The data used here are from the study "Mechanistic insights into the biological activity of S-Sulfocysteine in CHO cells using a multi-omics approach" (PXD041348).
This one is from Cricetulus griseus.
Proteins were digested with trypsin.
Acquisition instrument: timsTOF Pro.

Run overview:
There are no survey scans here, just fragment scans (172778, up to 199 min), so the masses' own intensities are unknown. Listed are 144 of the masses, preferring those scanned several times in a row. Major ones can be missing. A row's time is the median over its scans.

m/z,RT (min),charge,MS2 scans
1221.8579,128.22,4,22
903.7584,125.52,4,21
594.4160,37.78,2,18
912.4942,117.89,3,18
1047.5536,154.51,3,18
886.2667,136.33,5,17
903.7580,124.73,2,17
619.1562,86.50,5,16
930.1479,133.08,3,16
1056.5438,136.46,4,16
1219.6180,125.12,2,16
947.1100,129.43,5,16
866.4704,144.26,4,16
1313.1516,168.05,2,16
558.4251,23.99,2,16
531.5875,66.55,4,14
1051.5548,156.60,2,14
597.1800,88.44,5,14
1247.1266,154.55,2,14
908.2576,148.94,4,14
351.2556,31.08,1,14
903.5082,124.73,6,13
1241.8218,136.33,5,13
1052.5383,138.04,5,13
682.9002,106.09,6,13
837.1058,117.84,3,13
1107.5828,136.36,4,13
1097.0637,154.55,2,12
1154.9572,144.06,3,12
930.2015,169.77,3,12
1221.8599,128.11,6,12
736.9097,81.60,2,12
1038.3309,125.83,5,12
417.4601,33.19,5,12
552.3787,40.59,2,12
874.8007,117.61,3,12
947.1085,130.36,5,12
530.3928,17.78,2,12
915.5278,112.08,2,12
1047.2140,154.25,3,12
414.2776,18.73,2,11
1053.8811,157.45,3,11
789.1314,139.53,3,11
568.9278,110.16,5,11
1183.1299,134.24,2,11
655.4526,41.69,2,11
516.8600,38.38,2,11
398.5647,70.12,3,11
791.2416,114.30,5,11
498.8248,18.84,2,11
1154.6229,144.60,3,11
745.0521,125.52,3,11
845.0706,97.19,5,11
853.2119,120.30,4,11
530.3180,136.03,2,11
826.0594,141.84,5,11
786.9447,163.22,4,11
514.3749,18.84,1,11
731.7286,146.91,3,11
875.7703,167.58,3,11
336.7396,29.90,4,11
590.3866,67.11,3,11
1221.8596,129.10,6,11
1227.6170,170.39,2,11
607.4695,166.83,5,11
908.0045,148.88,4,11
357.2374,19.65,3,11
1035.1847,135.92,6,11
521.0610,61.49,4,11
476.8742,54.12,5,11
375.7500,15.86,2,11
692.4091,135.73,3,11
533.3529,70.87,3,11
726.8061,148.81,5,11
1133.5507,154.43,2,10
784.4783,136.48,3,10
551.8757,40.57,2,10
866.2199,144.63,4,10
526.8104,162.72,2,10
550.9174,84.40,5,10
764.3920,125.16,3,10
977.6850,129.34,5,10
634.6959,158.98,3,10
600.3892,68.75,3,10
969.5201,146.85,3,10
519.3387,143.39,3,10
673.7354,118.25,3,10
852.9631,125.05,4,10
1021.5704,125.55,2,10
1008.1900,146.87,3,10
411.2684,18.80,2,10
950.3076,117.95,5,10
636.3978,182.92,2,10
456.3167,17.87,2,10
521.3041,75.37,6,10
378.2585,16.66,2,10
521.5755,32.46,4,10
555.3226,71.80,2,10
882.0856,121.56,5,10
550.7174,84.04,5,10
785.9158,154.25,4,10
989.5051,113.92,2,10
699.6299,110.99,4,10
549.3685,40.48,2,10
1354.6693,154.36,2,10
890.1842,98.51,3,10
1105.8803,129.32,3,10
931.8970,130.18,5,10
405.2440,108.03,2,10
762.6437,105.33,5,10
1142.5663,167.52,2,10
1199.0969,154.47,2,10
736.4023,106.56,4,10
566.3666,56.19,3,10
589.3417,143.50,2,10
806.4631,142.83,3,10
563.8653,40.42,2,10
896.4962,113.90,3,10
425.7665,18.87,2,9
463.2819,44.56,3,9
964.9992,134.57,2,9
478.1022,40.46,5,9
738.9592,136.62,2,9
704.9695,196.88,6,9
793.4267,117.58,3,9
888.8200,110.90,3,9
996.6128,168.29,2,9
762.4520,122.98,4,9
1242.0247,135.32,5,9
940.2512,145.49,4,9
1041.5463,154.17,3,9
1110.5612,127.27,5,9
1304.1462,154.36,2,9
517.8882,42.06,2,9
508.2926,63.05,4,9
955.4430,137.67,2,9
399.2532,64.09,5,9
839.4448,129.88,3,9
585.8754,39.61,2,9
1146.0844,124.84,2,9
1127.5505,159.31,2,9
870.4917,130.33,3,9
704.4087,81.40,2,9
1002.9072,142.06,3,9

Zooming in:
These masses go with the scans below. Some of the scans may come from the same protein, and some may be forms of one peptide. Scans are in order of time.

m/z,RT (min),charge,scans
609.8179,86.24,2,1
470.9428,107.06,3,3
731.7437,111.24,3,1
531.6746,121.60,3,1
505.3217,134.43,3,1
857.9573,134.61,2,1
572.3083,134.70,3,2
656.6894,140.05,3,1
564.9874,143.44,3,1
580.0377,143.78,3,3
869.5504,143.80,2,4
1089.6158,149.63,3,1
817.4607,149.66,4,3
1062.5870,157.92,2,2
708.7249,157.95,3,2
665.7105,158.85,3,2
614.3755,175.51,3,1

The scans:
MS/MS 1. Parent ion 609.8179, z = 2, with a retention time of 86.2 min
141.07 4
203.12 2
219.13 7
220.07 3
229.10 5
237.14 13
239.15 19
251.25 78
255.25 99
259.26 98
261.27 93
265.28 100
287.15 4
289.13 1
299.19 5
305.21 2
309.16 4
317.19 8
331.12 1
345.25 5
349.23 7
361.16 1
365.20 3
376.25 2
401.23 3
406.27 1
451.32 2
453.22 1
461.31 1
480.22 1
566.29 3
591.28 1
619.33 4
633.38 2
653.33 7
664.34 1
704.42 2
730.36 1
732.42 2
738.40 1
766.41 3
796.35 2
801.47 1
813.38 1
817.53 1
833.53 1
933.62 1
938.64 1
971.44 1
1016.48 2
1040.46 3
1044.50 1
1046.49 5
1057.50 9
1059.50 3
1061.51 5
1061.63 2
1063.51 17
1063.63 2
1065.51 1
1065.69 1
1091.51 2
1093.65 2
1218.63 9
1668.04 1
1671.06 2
Peak annotations: y2-NH3 (289.13) | whole tag (305.21) | b1 (406.27) | y3 (453.22) | b2 (566.29) | b3 (653.33) | b4 (766.41) | y6-NH3 (796.35) | y6 (813.38) | b6 (1044.50) | p (1218.63)
Possible identities:
#1 [TMTpro]-TC[Carbamidomethyl]SLFMR [90%]

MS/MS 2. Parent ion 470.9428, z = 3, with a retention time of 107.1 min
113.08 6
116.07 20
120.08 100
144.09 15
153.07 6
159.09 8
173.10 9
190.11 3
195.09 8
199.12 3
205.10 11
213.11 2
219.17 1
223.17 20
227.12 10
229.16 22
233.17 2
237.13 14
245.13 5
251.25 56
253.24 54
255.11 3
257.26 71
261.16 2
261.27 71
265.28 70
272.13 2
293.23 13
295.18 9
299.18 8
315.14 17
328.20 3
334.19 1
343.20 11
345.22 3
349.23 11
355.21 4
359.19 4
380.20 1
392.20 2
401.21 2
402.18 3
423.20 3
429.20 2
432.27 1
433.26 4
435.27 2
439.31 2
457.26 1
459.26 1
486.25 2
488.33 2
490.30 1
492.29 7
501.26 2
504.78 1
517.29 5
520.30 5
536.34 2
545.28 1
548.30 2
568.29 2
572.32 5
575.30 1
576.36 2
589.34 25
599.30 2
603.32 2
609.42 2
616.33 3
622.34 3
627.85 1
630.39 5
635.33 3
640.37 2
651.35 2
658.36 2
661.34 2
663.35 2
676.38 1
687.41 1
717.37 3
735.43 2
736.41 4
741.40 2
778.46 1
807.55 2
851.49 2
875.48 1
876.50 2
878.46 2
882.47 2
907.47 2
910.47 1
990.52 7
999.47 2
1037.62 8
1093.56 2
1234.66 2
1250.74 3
Peak annotations: Imm-F (120.08) | y3-NH3 (328.20) | y3 (345.22) | y4 (492.29) | y5-NH3 (572.32) | y5 (589.34) | y6 (736.41) | y8-NH3 (990.52)
Possible identities:
#1 [TMTpro]-VDRFPFLGR [95%]

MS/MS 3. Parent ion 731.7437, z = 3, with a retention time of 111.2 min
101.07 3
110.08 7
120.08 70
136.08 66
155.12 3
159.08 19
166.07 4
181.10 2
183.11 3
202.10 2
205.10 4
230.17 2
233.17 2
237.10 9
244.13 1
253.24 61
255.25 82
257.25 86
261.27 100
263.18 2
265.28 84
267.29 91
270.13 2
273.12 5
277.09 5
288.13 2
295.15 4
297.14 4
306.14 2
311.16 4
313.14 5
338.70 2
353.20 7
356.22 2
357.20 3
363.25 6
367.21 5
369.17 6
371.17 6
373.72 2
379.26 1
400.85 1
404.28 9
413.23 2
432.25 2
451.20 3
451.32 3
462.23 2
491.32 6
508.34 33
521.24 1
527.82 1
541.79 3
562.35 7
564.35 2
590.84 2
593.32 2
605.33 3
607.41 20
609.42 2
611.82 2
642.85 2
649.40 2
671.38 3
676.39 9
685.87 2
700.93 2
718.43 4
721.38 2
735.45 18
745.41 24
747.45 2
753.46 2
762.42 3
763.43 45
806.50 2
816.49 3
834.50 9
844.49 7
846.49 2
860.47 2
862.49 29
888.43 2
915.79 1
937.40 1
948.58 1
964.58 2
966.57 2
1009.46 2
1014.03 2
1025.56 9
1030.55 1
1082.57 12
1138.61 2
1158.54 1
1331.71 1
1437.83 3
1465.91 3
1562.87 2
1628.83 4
Peak annotations: Imm-F (120.08) | Imm-Y (136.08) | int. SAN (273.12) | int. GFT (306.14) | b1 (404.28) | y1 (451.32) | b2 (491.32) | y2 (508.34) | b3 (562.35) | y3 (607.41) | b4 (676.39) | y4-NH3 (718.43) | b5-H2O (745.41) | b5 (763.43) | y5 (806.50) | a6 (834.50) | b6-H2O (844.49) | y6-NH3 (846.49) | b6 (862.49) | y7 (964.58) | b7 (1025.56) | b8 (1082.57) | y10 (1331.71)
Possible identities:
#1 [TMTpro]-VSANSVYGFTGAQVGK[TMTpro] [99%]

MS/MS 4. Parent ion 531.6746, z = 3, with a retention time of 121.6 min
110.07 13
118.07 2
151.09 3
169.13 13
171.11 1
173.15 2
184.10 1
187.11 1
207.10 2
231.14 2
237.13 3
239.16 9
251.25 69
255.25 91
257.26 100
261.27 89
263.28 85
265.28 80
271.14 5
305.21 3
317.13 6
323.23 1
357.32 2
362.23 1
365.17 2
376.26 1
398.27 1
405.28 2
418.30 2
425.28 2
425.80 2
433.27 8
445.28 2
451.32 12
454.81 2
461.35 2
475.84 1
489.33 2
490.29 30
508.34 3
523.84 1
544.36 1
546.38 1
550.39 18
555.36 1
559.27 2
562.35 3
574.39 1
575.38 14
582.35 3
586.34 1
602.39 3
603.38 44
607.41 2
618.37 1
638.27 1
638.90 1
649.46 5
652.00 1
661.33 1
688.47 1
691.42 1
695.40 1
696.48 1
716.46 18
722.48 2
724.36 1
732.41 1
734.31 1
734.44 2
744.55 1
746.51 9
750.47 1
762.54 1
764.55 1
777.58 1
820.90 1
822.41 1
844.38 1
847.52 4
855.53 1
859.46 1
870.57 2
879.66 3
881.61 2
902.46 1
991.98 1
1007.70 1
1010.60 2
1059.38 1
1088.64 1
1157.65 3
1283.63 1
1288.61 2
Peak annotations: whole tag (305.21) | a1 (405.28) | b1 (433.27) | y1 (451.32) | b2 (490.29) | y2 (550.39) | a3 (575.38) | b3 (603.38) | y3 (649.46) | a4 (688.47) | b4 (716.46) | y4 (746.51)
Possible identities:
#1 [TMTpro]-QGLLMPVVK[TMTpro] [99%]

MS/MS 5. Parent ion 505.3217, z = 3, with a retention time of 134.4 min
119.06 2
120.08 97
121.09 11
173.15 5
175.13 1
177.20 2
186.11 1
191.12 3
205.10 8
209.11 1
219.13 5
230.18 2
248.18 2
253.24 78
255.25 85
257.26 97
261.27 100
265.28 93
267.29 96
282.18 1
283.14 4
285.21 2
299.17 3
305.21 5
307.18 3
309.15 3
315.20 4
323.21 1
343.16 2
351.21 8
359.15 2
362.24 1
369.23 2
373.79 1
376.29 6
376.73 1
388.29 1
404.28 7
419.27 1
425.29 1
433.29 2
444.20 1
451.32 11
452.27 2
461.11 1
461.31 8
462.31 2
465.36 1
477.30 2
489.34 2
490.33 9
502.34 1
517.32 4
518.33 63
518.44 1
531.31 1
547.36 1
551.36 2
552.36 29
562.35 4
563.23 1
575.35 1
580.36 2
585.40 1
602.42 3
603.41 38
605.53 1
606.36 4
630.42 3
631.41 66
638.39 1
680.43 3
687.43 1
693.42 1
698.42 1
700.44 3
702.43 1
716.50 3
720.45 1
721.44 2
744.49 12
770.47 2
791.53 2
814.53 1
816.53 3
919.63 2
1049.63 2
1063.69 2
Peak annotations: Imm-F (120.08) | Imm-F 13C (121.09) | whole tag (305.21) | a1 (376.29) | y4-H2O++ (376.73) | b1 (404.28) | y1 (451.32) | a3 (490.33) | b3 (518.33) | y2 (552.36) | a4 (603.41) | b4 (631.41) | a5 (716.50) | b5 (744.49) | y4 (770.47)
Possible identities:
#1 [TMTpro]-VGGLLAFTK[TMTpro] [99%]

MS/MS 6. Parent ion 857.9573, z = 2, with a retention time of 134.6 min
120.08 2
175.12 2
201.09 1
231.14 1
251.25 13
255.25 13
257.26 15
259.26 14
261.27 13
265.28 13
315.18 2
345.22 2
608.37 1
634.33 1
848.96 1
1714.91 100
Peak annotations: Imm-F (120.08) | y1 (175.12) | y3 (345.22) | b3 (608.37) | y6 (634.33) | p-H2O++ (848.96) | p (1714.91)
Possible identities:
#1 [TMTpro]-FGVSSVAEAMSLGR [90%]

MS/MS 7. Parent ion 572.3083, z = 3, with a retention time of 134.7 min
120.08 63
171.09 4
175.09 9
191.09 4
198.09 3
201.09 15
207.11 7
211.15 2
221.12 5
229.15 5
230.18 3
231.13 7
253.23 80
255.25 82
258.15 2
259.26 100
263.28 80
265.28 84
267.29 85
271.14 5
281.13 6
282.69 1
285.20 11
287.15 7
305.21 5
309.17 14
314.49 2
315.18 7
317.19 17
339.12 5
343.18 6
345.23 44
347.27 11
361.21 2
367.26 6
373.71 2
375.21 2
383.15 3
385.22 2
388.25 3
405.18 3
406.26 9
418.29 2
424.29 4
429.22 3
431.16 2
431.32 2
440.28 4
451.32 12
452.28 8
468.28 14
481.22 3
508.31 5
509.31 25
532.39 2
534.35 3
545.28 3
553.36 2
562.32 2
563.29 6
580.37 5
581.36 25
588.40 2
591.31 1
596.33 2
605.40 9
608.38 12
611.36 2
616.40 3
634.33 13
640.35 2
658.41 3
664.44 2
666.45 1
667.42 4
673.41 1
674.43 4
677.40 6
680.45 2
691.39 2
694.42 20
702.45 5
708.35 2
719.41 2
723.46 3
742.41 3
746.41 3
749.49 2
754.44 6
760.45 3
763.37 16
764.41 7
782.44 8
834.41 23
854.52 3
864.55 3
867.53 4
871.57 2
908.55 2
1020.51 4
The same neutral mass as scan 6, in a different charge state and at about the same time. Shared peaks include scan 6's b3, y3 and y6.
Peak annotations: Imm-F (120.08) | int. SVA (258.15) | whole tag (305.21) | y3 (345.23) | a1 (424.29) | b1 (452.28) | b2 (509.31) | y5-H2O (545.28) | y5 (563.29) | a3 (580.37) | b3 (608.38) | y6 (634.33) | b4-H2O (677.40) | a5 (754.44) | y7 (763.37) | b5 (782.44) | y8 (834.41) | y10 (1020.51)
Possible identities:
#1 [TMTpro]-FGVSSVAEAMSLGR [99%]

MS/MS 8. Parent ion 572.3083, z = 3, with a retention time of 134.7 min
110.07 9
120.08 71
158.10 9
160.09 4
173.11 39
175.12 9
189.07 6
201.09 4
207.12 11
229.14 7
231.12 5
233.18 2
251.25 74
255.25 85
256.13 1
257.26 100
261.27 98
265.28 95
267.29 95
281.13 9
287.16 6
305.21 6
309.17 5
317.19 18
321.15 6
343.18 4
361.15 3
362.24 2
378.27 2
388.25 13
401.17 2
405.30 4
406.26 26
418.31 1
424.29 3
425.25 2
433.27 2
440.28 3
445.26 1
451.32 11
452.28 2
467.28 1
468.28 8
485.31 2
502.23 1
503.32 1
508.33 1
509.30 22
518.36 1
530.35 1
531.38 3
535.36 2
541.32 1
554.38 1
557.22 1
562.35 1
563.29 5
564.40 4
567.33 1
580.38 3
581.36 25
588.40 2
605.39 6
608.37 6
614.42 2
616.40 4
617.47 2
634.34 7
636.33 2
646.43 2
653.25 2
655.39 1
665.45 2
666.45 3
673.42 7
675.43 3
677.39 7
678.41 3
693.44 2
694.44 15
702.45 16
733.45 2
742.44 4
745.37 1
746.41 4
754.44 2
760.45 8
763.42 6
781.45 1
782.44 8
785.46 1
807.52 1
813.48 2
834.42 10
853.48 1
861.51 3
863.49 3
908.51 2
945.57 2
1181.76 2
The same precursor as scan 7 and at about the same time. Shared peaks include scan 7's b1, b2, b3, b5, y5, y6 and y8.
Peak annotations: Imm-F (120.08) | y1-NH3 (158.10) | y1 (175.12) | whole tag (305.21) | a1 (424.29) | b1 (452.28) | b2 (509.30) | y5 (563.29) | a3 (580.38) | b3 (608.37) | y6 (634.34) | b4-H2O (677.39) | y7-H2O (745.37) | a5 (754.44) | b5 (782.44) | y8 (834.42) | b6-H2O (863.49)
Possible identities:
#1 [TMTpro]-FGVSSVAEAMSLGR [99%]

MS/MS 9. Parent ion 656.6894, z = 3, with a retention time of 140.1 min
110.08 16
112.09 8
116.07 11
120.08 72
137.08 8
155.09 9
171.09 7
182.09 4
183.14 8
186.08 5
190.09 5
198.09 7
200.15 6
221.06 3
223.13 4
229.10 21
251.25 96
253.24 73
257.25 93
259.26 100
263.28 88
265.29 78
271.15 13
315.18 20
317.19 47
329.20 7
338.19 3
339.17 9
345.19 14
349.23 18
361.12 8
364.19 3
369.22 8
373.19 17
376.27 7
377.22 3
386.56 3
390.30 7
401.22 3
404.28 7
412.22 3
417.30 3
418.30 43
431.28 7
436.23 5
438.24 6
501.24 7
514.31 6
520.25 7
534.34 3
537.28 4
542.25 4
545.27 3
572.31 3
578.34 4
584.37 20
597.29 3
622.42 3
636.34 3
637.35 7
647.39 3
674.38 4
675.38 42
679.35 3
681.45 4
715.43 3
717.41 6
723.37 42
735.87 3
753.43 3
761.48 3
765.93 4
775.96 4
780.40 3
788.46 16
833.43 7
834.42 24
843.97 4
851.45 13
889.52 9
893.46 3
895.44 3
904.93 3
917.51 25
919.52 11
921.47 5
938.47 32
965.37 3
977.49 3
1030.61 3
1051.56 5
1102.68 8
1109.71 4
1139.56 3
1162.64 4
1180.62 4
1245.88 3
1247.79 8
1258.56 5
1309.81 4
Peak annotations: Imm-R-NH3 (112.09) | Imm-F (120.08) | a1 (390.30) | b1 (418.30) | y4 (436.23) | y5-NH3 (520.25) | y5 (537.28) | y6 (636.34) | a3 (647.39) | b3 (675.38) | y7 (723.37) | b4 (788.46) | y8-H2O (833.43) | y8-NH3 (834.42) | y8 (851.45) | a5 (889.52) | b5 (917.51) | y9 (938.47) | y10 (1051.56)
Possible identities:
#1 [TMTpro]-LPC[Carbamidomethyl]LEISQSVTGFGR [99%]

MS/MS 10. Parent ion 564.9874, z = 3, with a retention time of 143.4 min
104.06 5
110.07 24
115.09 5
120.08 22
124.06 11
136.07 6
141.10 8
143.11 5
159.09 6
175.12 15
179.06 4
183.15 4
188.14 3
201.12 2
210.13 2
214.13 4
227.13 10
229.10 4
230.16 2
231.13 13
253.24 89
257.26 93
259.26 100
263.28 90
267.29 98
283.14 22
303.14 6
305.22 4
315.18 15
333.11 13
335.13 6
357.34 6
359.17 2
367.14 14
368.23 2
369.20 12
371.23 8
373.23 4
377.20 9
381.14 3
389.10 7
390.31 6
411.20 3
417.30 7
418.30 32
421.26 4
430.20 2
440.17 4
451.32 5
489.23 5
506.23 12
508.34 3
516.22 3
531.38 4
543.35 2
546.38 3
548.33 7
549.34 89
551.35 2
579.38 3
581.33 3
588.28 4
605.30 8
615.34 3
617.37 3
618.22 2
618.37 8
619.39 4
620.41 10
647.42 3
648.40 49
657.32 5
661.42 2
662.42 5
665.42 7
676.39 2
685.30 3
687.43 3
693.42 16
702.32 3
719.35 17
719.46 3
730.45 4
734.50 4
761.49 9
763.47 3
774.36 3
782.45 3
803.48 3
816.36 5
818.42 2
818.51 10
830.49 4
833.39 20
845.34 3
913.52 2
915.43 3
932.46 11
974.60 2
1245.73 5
Peak annotations: Imm-M (104.06) | y1 (175.12) | y3 (377.20) | a1 (390.31) | b1 (418.30) | y4 (506.23) | b2 (549.34) | y5-NH3 (588.28) | y5 (605.30) | a3 (620.41) | b3 (648.40) | y6-NH3 (702.32) | y6 (719.35) | b4 (761.49) | y7-NH3 (816.36) | y7 (833.39) | y8-NH3 (915.43) | y8 (932.46) | b6 (974.60)
Possible identities:
#1 [TMTpro]-LMVLVNNVEMAR [99%]

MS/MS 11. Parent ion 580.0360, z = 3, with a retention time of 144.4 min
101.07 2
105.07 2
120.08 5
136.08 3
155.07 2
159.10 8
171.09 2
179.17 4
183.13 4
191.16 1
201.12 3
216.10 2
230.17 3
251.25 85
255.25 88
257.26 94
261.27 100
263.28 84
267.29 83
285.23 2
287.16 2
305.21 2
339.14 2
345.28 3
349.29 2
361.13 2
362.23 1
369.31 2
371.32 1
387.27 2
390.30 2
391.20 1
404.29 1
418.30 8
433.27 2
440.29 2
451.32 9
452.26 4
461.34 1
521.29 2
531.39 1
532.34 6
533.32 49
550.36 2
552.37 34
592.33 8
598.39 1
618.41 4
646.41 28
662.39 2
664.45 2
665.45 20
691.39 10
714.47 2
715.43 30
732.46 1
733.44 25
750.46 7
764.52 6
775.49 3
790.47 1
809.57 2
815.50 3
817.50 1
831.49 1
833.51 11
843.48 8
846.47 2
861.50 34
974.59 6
Peak annotations: Imm-Q (101.07) | whole tag (305.21) | a1 (390.30) | b1 (418.30) | y1 (451.32) | b2 (533.32) | y2 (552.37) | a3 (618.41) | b3 (646.41) | y3 (665.45) | b4-H2O (715.43) | b4 (733.44) | y4 (764.52) | a5 (833.51) | b5-H2O (843.48) | b5 (861.50) | b6 (974.59)
Possible identities:
#1 [TMTpro]-IDISQLVITK[TMTpro] [99%]

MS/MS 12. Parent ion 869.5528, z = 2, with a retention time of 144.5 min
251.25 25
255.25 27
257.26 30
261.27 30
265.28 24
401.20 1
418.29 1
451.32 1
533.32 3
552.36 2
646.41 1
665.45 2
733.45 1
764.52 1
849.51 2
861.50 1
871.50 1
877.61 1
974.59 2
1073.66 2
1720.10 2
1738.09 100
Same neutral mass as scan 11, in a different charge state and at about the same time. The peaks in common include scan 11's b3, b4, b5, b6, y1, y2, y3 and y4.
Peak annotations: b1 (418.29) | y1 (451.32) | b2 (533.32) | y2 (552.36) | b3 (646.41) | y3 (665.45) | b4 (733.45) | y4 (764.52) | b5 (861.50) | y5 (877.61) | b6 (974.59) | b7 (1073.66) | p (1738.09)
Possible identities:
#1 [TMTpro]-IDISQLVITK[TMTpro] [90%]

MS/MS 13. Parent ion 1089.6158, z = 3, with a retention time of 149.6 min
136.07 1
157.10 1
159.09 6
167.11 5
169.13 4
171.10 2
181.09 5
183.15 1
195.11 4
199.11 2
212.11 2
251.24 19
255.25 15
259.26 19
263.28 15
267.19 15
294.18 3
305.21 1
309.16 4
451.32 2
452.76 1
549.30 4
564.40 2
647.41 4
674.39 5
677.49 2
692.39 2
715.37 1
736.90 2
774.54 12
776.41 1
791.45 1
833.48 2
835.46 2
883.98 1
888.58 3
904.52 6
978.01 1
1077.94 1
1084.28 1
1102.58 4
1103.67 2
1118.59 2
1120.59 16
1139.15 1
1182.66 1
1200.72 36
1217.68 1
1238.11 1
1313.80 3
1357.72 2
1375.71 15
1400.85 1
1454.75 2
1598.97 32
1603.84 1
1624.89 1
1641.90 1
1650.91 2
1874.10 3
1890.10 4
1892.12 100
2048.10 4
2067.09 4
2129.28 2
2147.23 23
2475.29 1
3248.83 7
Peak annotations: Imm-W (159.09) | int. TP (199.11) | int. PPV (294.18) | y1 (451.32) | int. PGTPPV (549.30) | y2 (564.40) | b3 (647.41) | y3 (677.49) | y4 (774.54) | y12-NH3++ (791.45) | b4 (833.48) | y5 (888.58) | b5 (904.52) | b7-H2O (1102.58) | y7 (1103.67) | b7 (1120.59) | y8 (1200.72) | y21++ (1217.68) | y9 (1313.80) | b10-H2O (1357.72) | b10 (1375.71) | y10 (1400.85) | b11-H2O (1454.75) | y15-H2O (1874.10) | y15 (1892.12) | b17 (2067.09) | y18 (2147.23) | b21-H2O (2475.29)
Possible identities:
#1 [TMTpro]-TQLWASEPGTPPVPTSLPSQNPILK[TMTpro] [99%]

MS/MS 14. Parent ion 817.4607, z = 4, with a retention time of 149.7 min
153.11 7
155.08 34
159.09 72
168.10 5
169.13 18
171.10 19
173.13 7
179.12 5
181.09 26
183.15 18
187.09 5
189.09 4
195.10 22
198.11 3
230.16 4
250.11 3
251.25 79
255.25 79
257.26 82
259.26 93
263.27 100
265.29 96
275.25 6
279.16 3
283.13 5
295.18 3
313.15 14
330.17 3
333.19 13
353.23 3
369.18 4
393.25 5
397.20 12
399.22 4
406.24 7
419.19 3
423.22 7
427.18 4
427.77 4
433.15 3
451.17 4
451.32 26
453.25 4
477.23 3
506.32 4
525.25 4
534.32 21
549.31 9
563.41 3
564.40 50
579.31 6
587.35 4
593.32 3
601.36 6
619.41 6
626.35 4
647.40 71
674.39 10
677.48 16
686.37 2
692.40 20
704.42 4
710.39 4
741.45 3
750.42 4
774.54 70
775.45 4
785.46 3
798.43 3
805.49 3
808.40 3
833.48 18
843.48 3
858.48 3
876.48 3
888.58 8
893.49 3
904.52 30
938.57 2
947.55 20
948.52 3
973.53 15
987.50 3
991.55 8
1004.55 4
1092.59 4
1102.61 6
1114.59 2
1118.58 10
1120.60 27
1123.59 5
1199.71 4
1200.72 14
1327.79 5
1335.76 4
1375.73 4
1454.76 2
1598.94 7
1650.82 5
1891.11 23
Same neutral mass as scan 13, in a different charge state and at about the same time. The peaks in common include scan 13's b7, b10, y1, y2, y3, y4, y5 and y8.
Peak annotations: Imm-W (159.09) | int. PSQ (313.15) | int. PTSL (399.22) | y1 (451.32) | int. QNPI (453.25) | a2 (506.32) | b2 (534.32) | y2 (564.40) | int. PPVPTS (579.31) | a3 (619.41) | b3 (647.40) | y3 (677.48) | y4 (774.54) | a4 (805.49) | b4 (833.48) | y5 (888.58) | b5 (904.52) | b6-H2O (973.53) | b6 (991.55) | a7 (1092.59) | b7 (1120.60) | y8 (1200.72) | b10 (1375.73) | b11-H2O (1454.76) | y12 (1598.94)
Possible identities:
#1 [TMTpro]-TQLWASEPGTPPVPTSLPSQNPILK[TMTpro] [99%]

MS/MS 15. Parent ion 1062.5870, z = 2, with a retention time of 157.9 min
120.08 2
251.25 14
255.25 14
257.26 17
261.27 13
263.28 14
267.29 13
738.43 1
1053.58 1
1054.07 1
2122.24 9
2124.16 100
Peak annotations: Imm-F (120.08) | y4 (738.43) | p-H2O++ (1053.58) | p-NH3++ (1054.07) | p (2124.16)
Possible identities:
#1 [TMTpro]-EVAFFNNFLTDAK[TMTpro] [60%]

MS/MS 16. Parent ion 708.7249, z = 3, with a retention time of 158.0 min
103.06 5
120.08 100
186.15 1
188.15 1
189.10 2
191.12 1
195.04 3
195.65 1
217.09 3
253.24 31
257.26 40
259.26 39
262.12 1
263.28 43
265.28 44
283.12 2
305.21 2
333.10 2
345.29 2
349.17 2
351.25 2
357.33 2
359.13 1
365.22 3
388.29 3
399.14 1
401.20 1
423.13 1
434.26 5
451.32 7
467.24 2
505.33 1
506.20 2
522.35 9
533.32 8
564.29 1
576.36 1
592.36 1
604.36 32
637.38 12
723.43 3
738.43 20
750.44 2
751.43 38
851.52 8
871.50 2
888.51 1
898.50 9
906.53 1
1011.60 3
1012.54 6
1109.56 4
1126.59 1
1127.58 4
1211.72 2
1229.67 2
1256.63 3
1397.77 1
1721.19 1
Peak annotations: Imm-F (120.08) | whole tag (305.21) | b1 (434.26) | y1 (451.32) | a2 (505.33) | y2 (522.35) | b2 (533.32) | a3 (576.36) | b3 (604.36) | y3 (637.38) | a4 (723.43) | y4 (738.43) | b4 (751.43) | y5 (851.52) | b5 (898.50) | b6 (1012.54) | b7-NH3 (1109.56) | b7 (1126.59) | b8-NH3 (1256.63)
Possible identities:
#1 [TMTpro]-EVAFFNNFLTDAK[TMTpro] [99%]

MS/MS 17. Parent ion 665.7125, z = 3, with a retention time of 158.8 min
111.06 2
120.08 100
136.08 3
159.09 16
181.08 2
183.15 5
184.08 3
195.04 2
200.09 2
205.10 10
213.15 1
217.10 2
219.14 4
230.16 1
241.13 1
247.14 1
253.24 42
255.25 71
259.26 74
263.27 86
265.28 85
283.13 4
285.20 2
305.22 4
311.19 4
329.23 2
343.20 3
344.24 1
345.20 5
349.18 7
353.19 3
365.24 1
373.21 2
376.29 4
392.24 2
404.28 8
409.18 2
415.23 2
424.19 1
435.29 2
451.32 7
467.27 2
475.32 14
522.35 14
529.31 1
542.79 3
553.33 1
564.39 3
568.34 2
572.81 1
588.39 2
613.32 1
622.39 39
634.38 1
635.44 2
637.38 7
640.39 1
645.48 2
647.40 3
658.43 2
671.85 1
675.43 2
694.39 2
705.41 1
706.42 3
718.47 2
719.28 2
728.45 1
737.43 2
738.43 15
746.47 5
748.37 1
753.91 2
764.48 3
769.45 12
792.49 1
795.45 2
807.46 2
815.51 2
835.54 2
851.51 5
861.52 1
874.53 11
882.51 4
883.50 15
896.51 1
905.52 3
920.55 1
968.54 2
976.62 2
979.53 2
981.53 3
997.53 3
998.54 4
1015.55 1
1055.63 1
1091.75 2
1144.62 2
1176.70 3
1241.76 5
Relative to scan 16, this peptide measures about 129.04 Da lighter. Recurring here: scan 16's y1, y2, y3, y4 and y5. Moved by the same mass: that scan's b2 to 404.28 (b1 here), b3 to 475.32 (b2 here), b4 to 622.39 (b3 here), b5 to 769.45 (b4 here), b6 to 883.50 (b5 here).
Peak annotations: Imm-F (120.08) | a1 (376.29) | b1 (404.28) | y1 (451.32) | b2 (475.32) | y2 (522.35) | b3 (622.39) | y3 (637.38) | y4 (738.43) | b4 (769.45) | y5 (851.51) | b5 (883.50) | b6-H2O (979.53) | b6 (997.53) | b7 (1144.62)
Possible identities:
#1 [TMTpro]-VAFFNNFLTDAK[TMTpro] [99%]

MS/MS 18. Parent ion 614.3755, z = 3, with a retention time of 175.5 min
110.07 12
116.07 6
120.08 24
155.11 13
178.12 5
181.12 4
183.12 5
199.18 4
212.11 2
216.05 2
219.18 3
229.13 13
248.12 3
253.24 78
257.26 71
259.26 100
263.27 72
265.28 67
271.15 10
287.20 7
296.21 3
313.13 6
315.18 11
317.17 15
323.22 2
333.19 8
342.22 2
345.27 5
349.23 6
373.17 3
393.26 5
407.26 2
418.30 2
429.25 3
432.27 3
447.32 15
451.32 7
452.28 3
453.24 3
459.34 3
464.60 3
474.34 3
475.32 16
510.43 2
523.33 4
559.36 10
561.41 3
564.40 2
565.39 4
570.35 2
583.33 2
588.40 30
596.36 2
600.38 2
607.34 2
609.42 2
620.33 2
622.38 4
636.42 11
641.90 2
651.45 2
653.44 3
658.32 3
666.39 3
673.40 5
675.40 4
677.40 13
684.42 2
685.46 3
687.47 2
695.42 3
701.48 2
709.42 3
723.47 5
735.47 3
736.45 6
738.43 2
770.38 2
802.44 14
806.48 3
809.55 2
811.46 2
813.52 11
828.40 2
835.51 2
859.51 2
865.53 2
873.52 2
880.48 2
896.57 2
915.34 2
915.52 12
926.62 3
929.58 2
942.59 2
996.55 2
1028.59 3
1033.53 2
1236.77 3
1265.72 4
Peak annotations: y2-NH3 (229.13) | y3-H2O (315.18) | y3 (333.19) | y4-NH3 (429.25) | a2 (447.32) | b2 (475.32) | y5 (559.36) | b3 (588.40) | y6 (673.40) | y12-NH3++ (675.40) | b4 (685.46) | y7 (802.44) | b5 (813.52) | y8 (915.52) | y9 (1028.59) | b9-NH3 (1265.72)
Possible identities:
#1 [TMTpro]-GLLPQILENLLSAR [98%]

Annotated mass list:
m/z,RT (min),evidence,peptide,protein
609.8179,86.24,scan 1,[TMTpro]-TC[Carbamidomethyl]SLFMR,Srrt
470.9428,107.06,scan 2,[TMTpro]-VDRFPFLGR,Pold1
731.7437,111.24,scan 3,[TMTpro]-VSANSVYGFTGAQVGK[TMTpro],Pold1
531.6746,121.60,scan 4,[TMTpro]-QGLLMPVVK[TMTpro],Pold1
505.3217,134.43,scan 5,[TMTpro]-VGGLLAFTK[TMTpro],Pold1
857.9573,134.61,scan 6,[TMTpro]-FGVSSVAEAMSLGR,Pold1
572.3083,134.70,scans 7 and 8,[TMTpro]-FGVSSVAEAMSLGR,Pold1
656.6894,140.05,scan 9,[TMTpro]-LPC[Carbamidomethyl]LEISQSVTGFGR,Pold1
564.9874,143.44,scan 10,[TMTpro]-LMVLVNNVEMAR,Pold1
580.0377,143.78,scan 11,[TMTpro]-IDISQLVITK[TMTpro],Pold1
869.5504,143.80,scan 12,[TMTpro]-IDISQLVITK[TMTpro],Pold1
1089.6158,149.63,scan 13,[TMTpro]-TQLWASEPGTPPVPTSLPSQNPILK[TMTpro],Srrt
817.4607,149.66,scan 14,[TMTpro]-TQLWASEPGTPPVPTSLPSQNPILK[TMTpro],Srrt
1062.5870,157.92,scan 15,[TMTpro]-EVAFFNNFLTDAK[TMTpro] (uncertain),"Srrt, if the peptide is right"
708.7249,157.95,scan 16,[TMTpro]-EVAFFNNFLTDAK[TMTpro],Srrt
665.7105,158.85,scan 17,[TMTpro]-VAFFNNFLTDAK[TMTpro],Srrt
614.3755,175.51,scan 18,[TMTpro]-GLLPQILENLLSAR,Pold1

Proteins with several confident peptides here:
- Scans 1, 13, 14, 16 and 17: 4 peptides of Serrate RNA effector molecule homolog (Srrt, A0A8C2QCB9). These scans cover residues 421-427, 536-560 and 747-759 of its 879 residues. Scan 15 may belong here too.
- Scans 2, 3, 4, 5, 6, 7, 8, 9, 10, 11, 12 and 18: 9 peptides of DNA polymerase (Pold1, A0A8C2LHP4). These scans cover residues 411-419, 522-533, 562-570, 650-663, 691-721, 759-772, 872-881 and 995-1003 of its 1103 residues.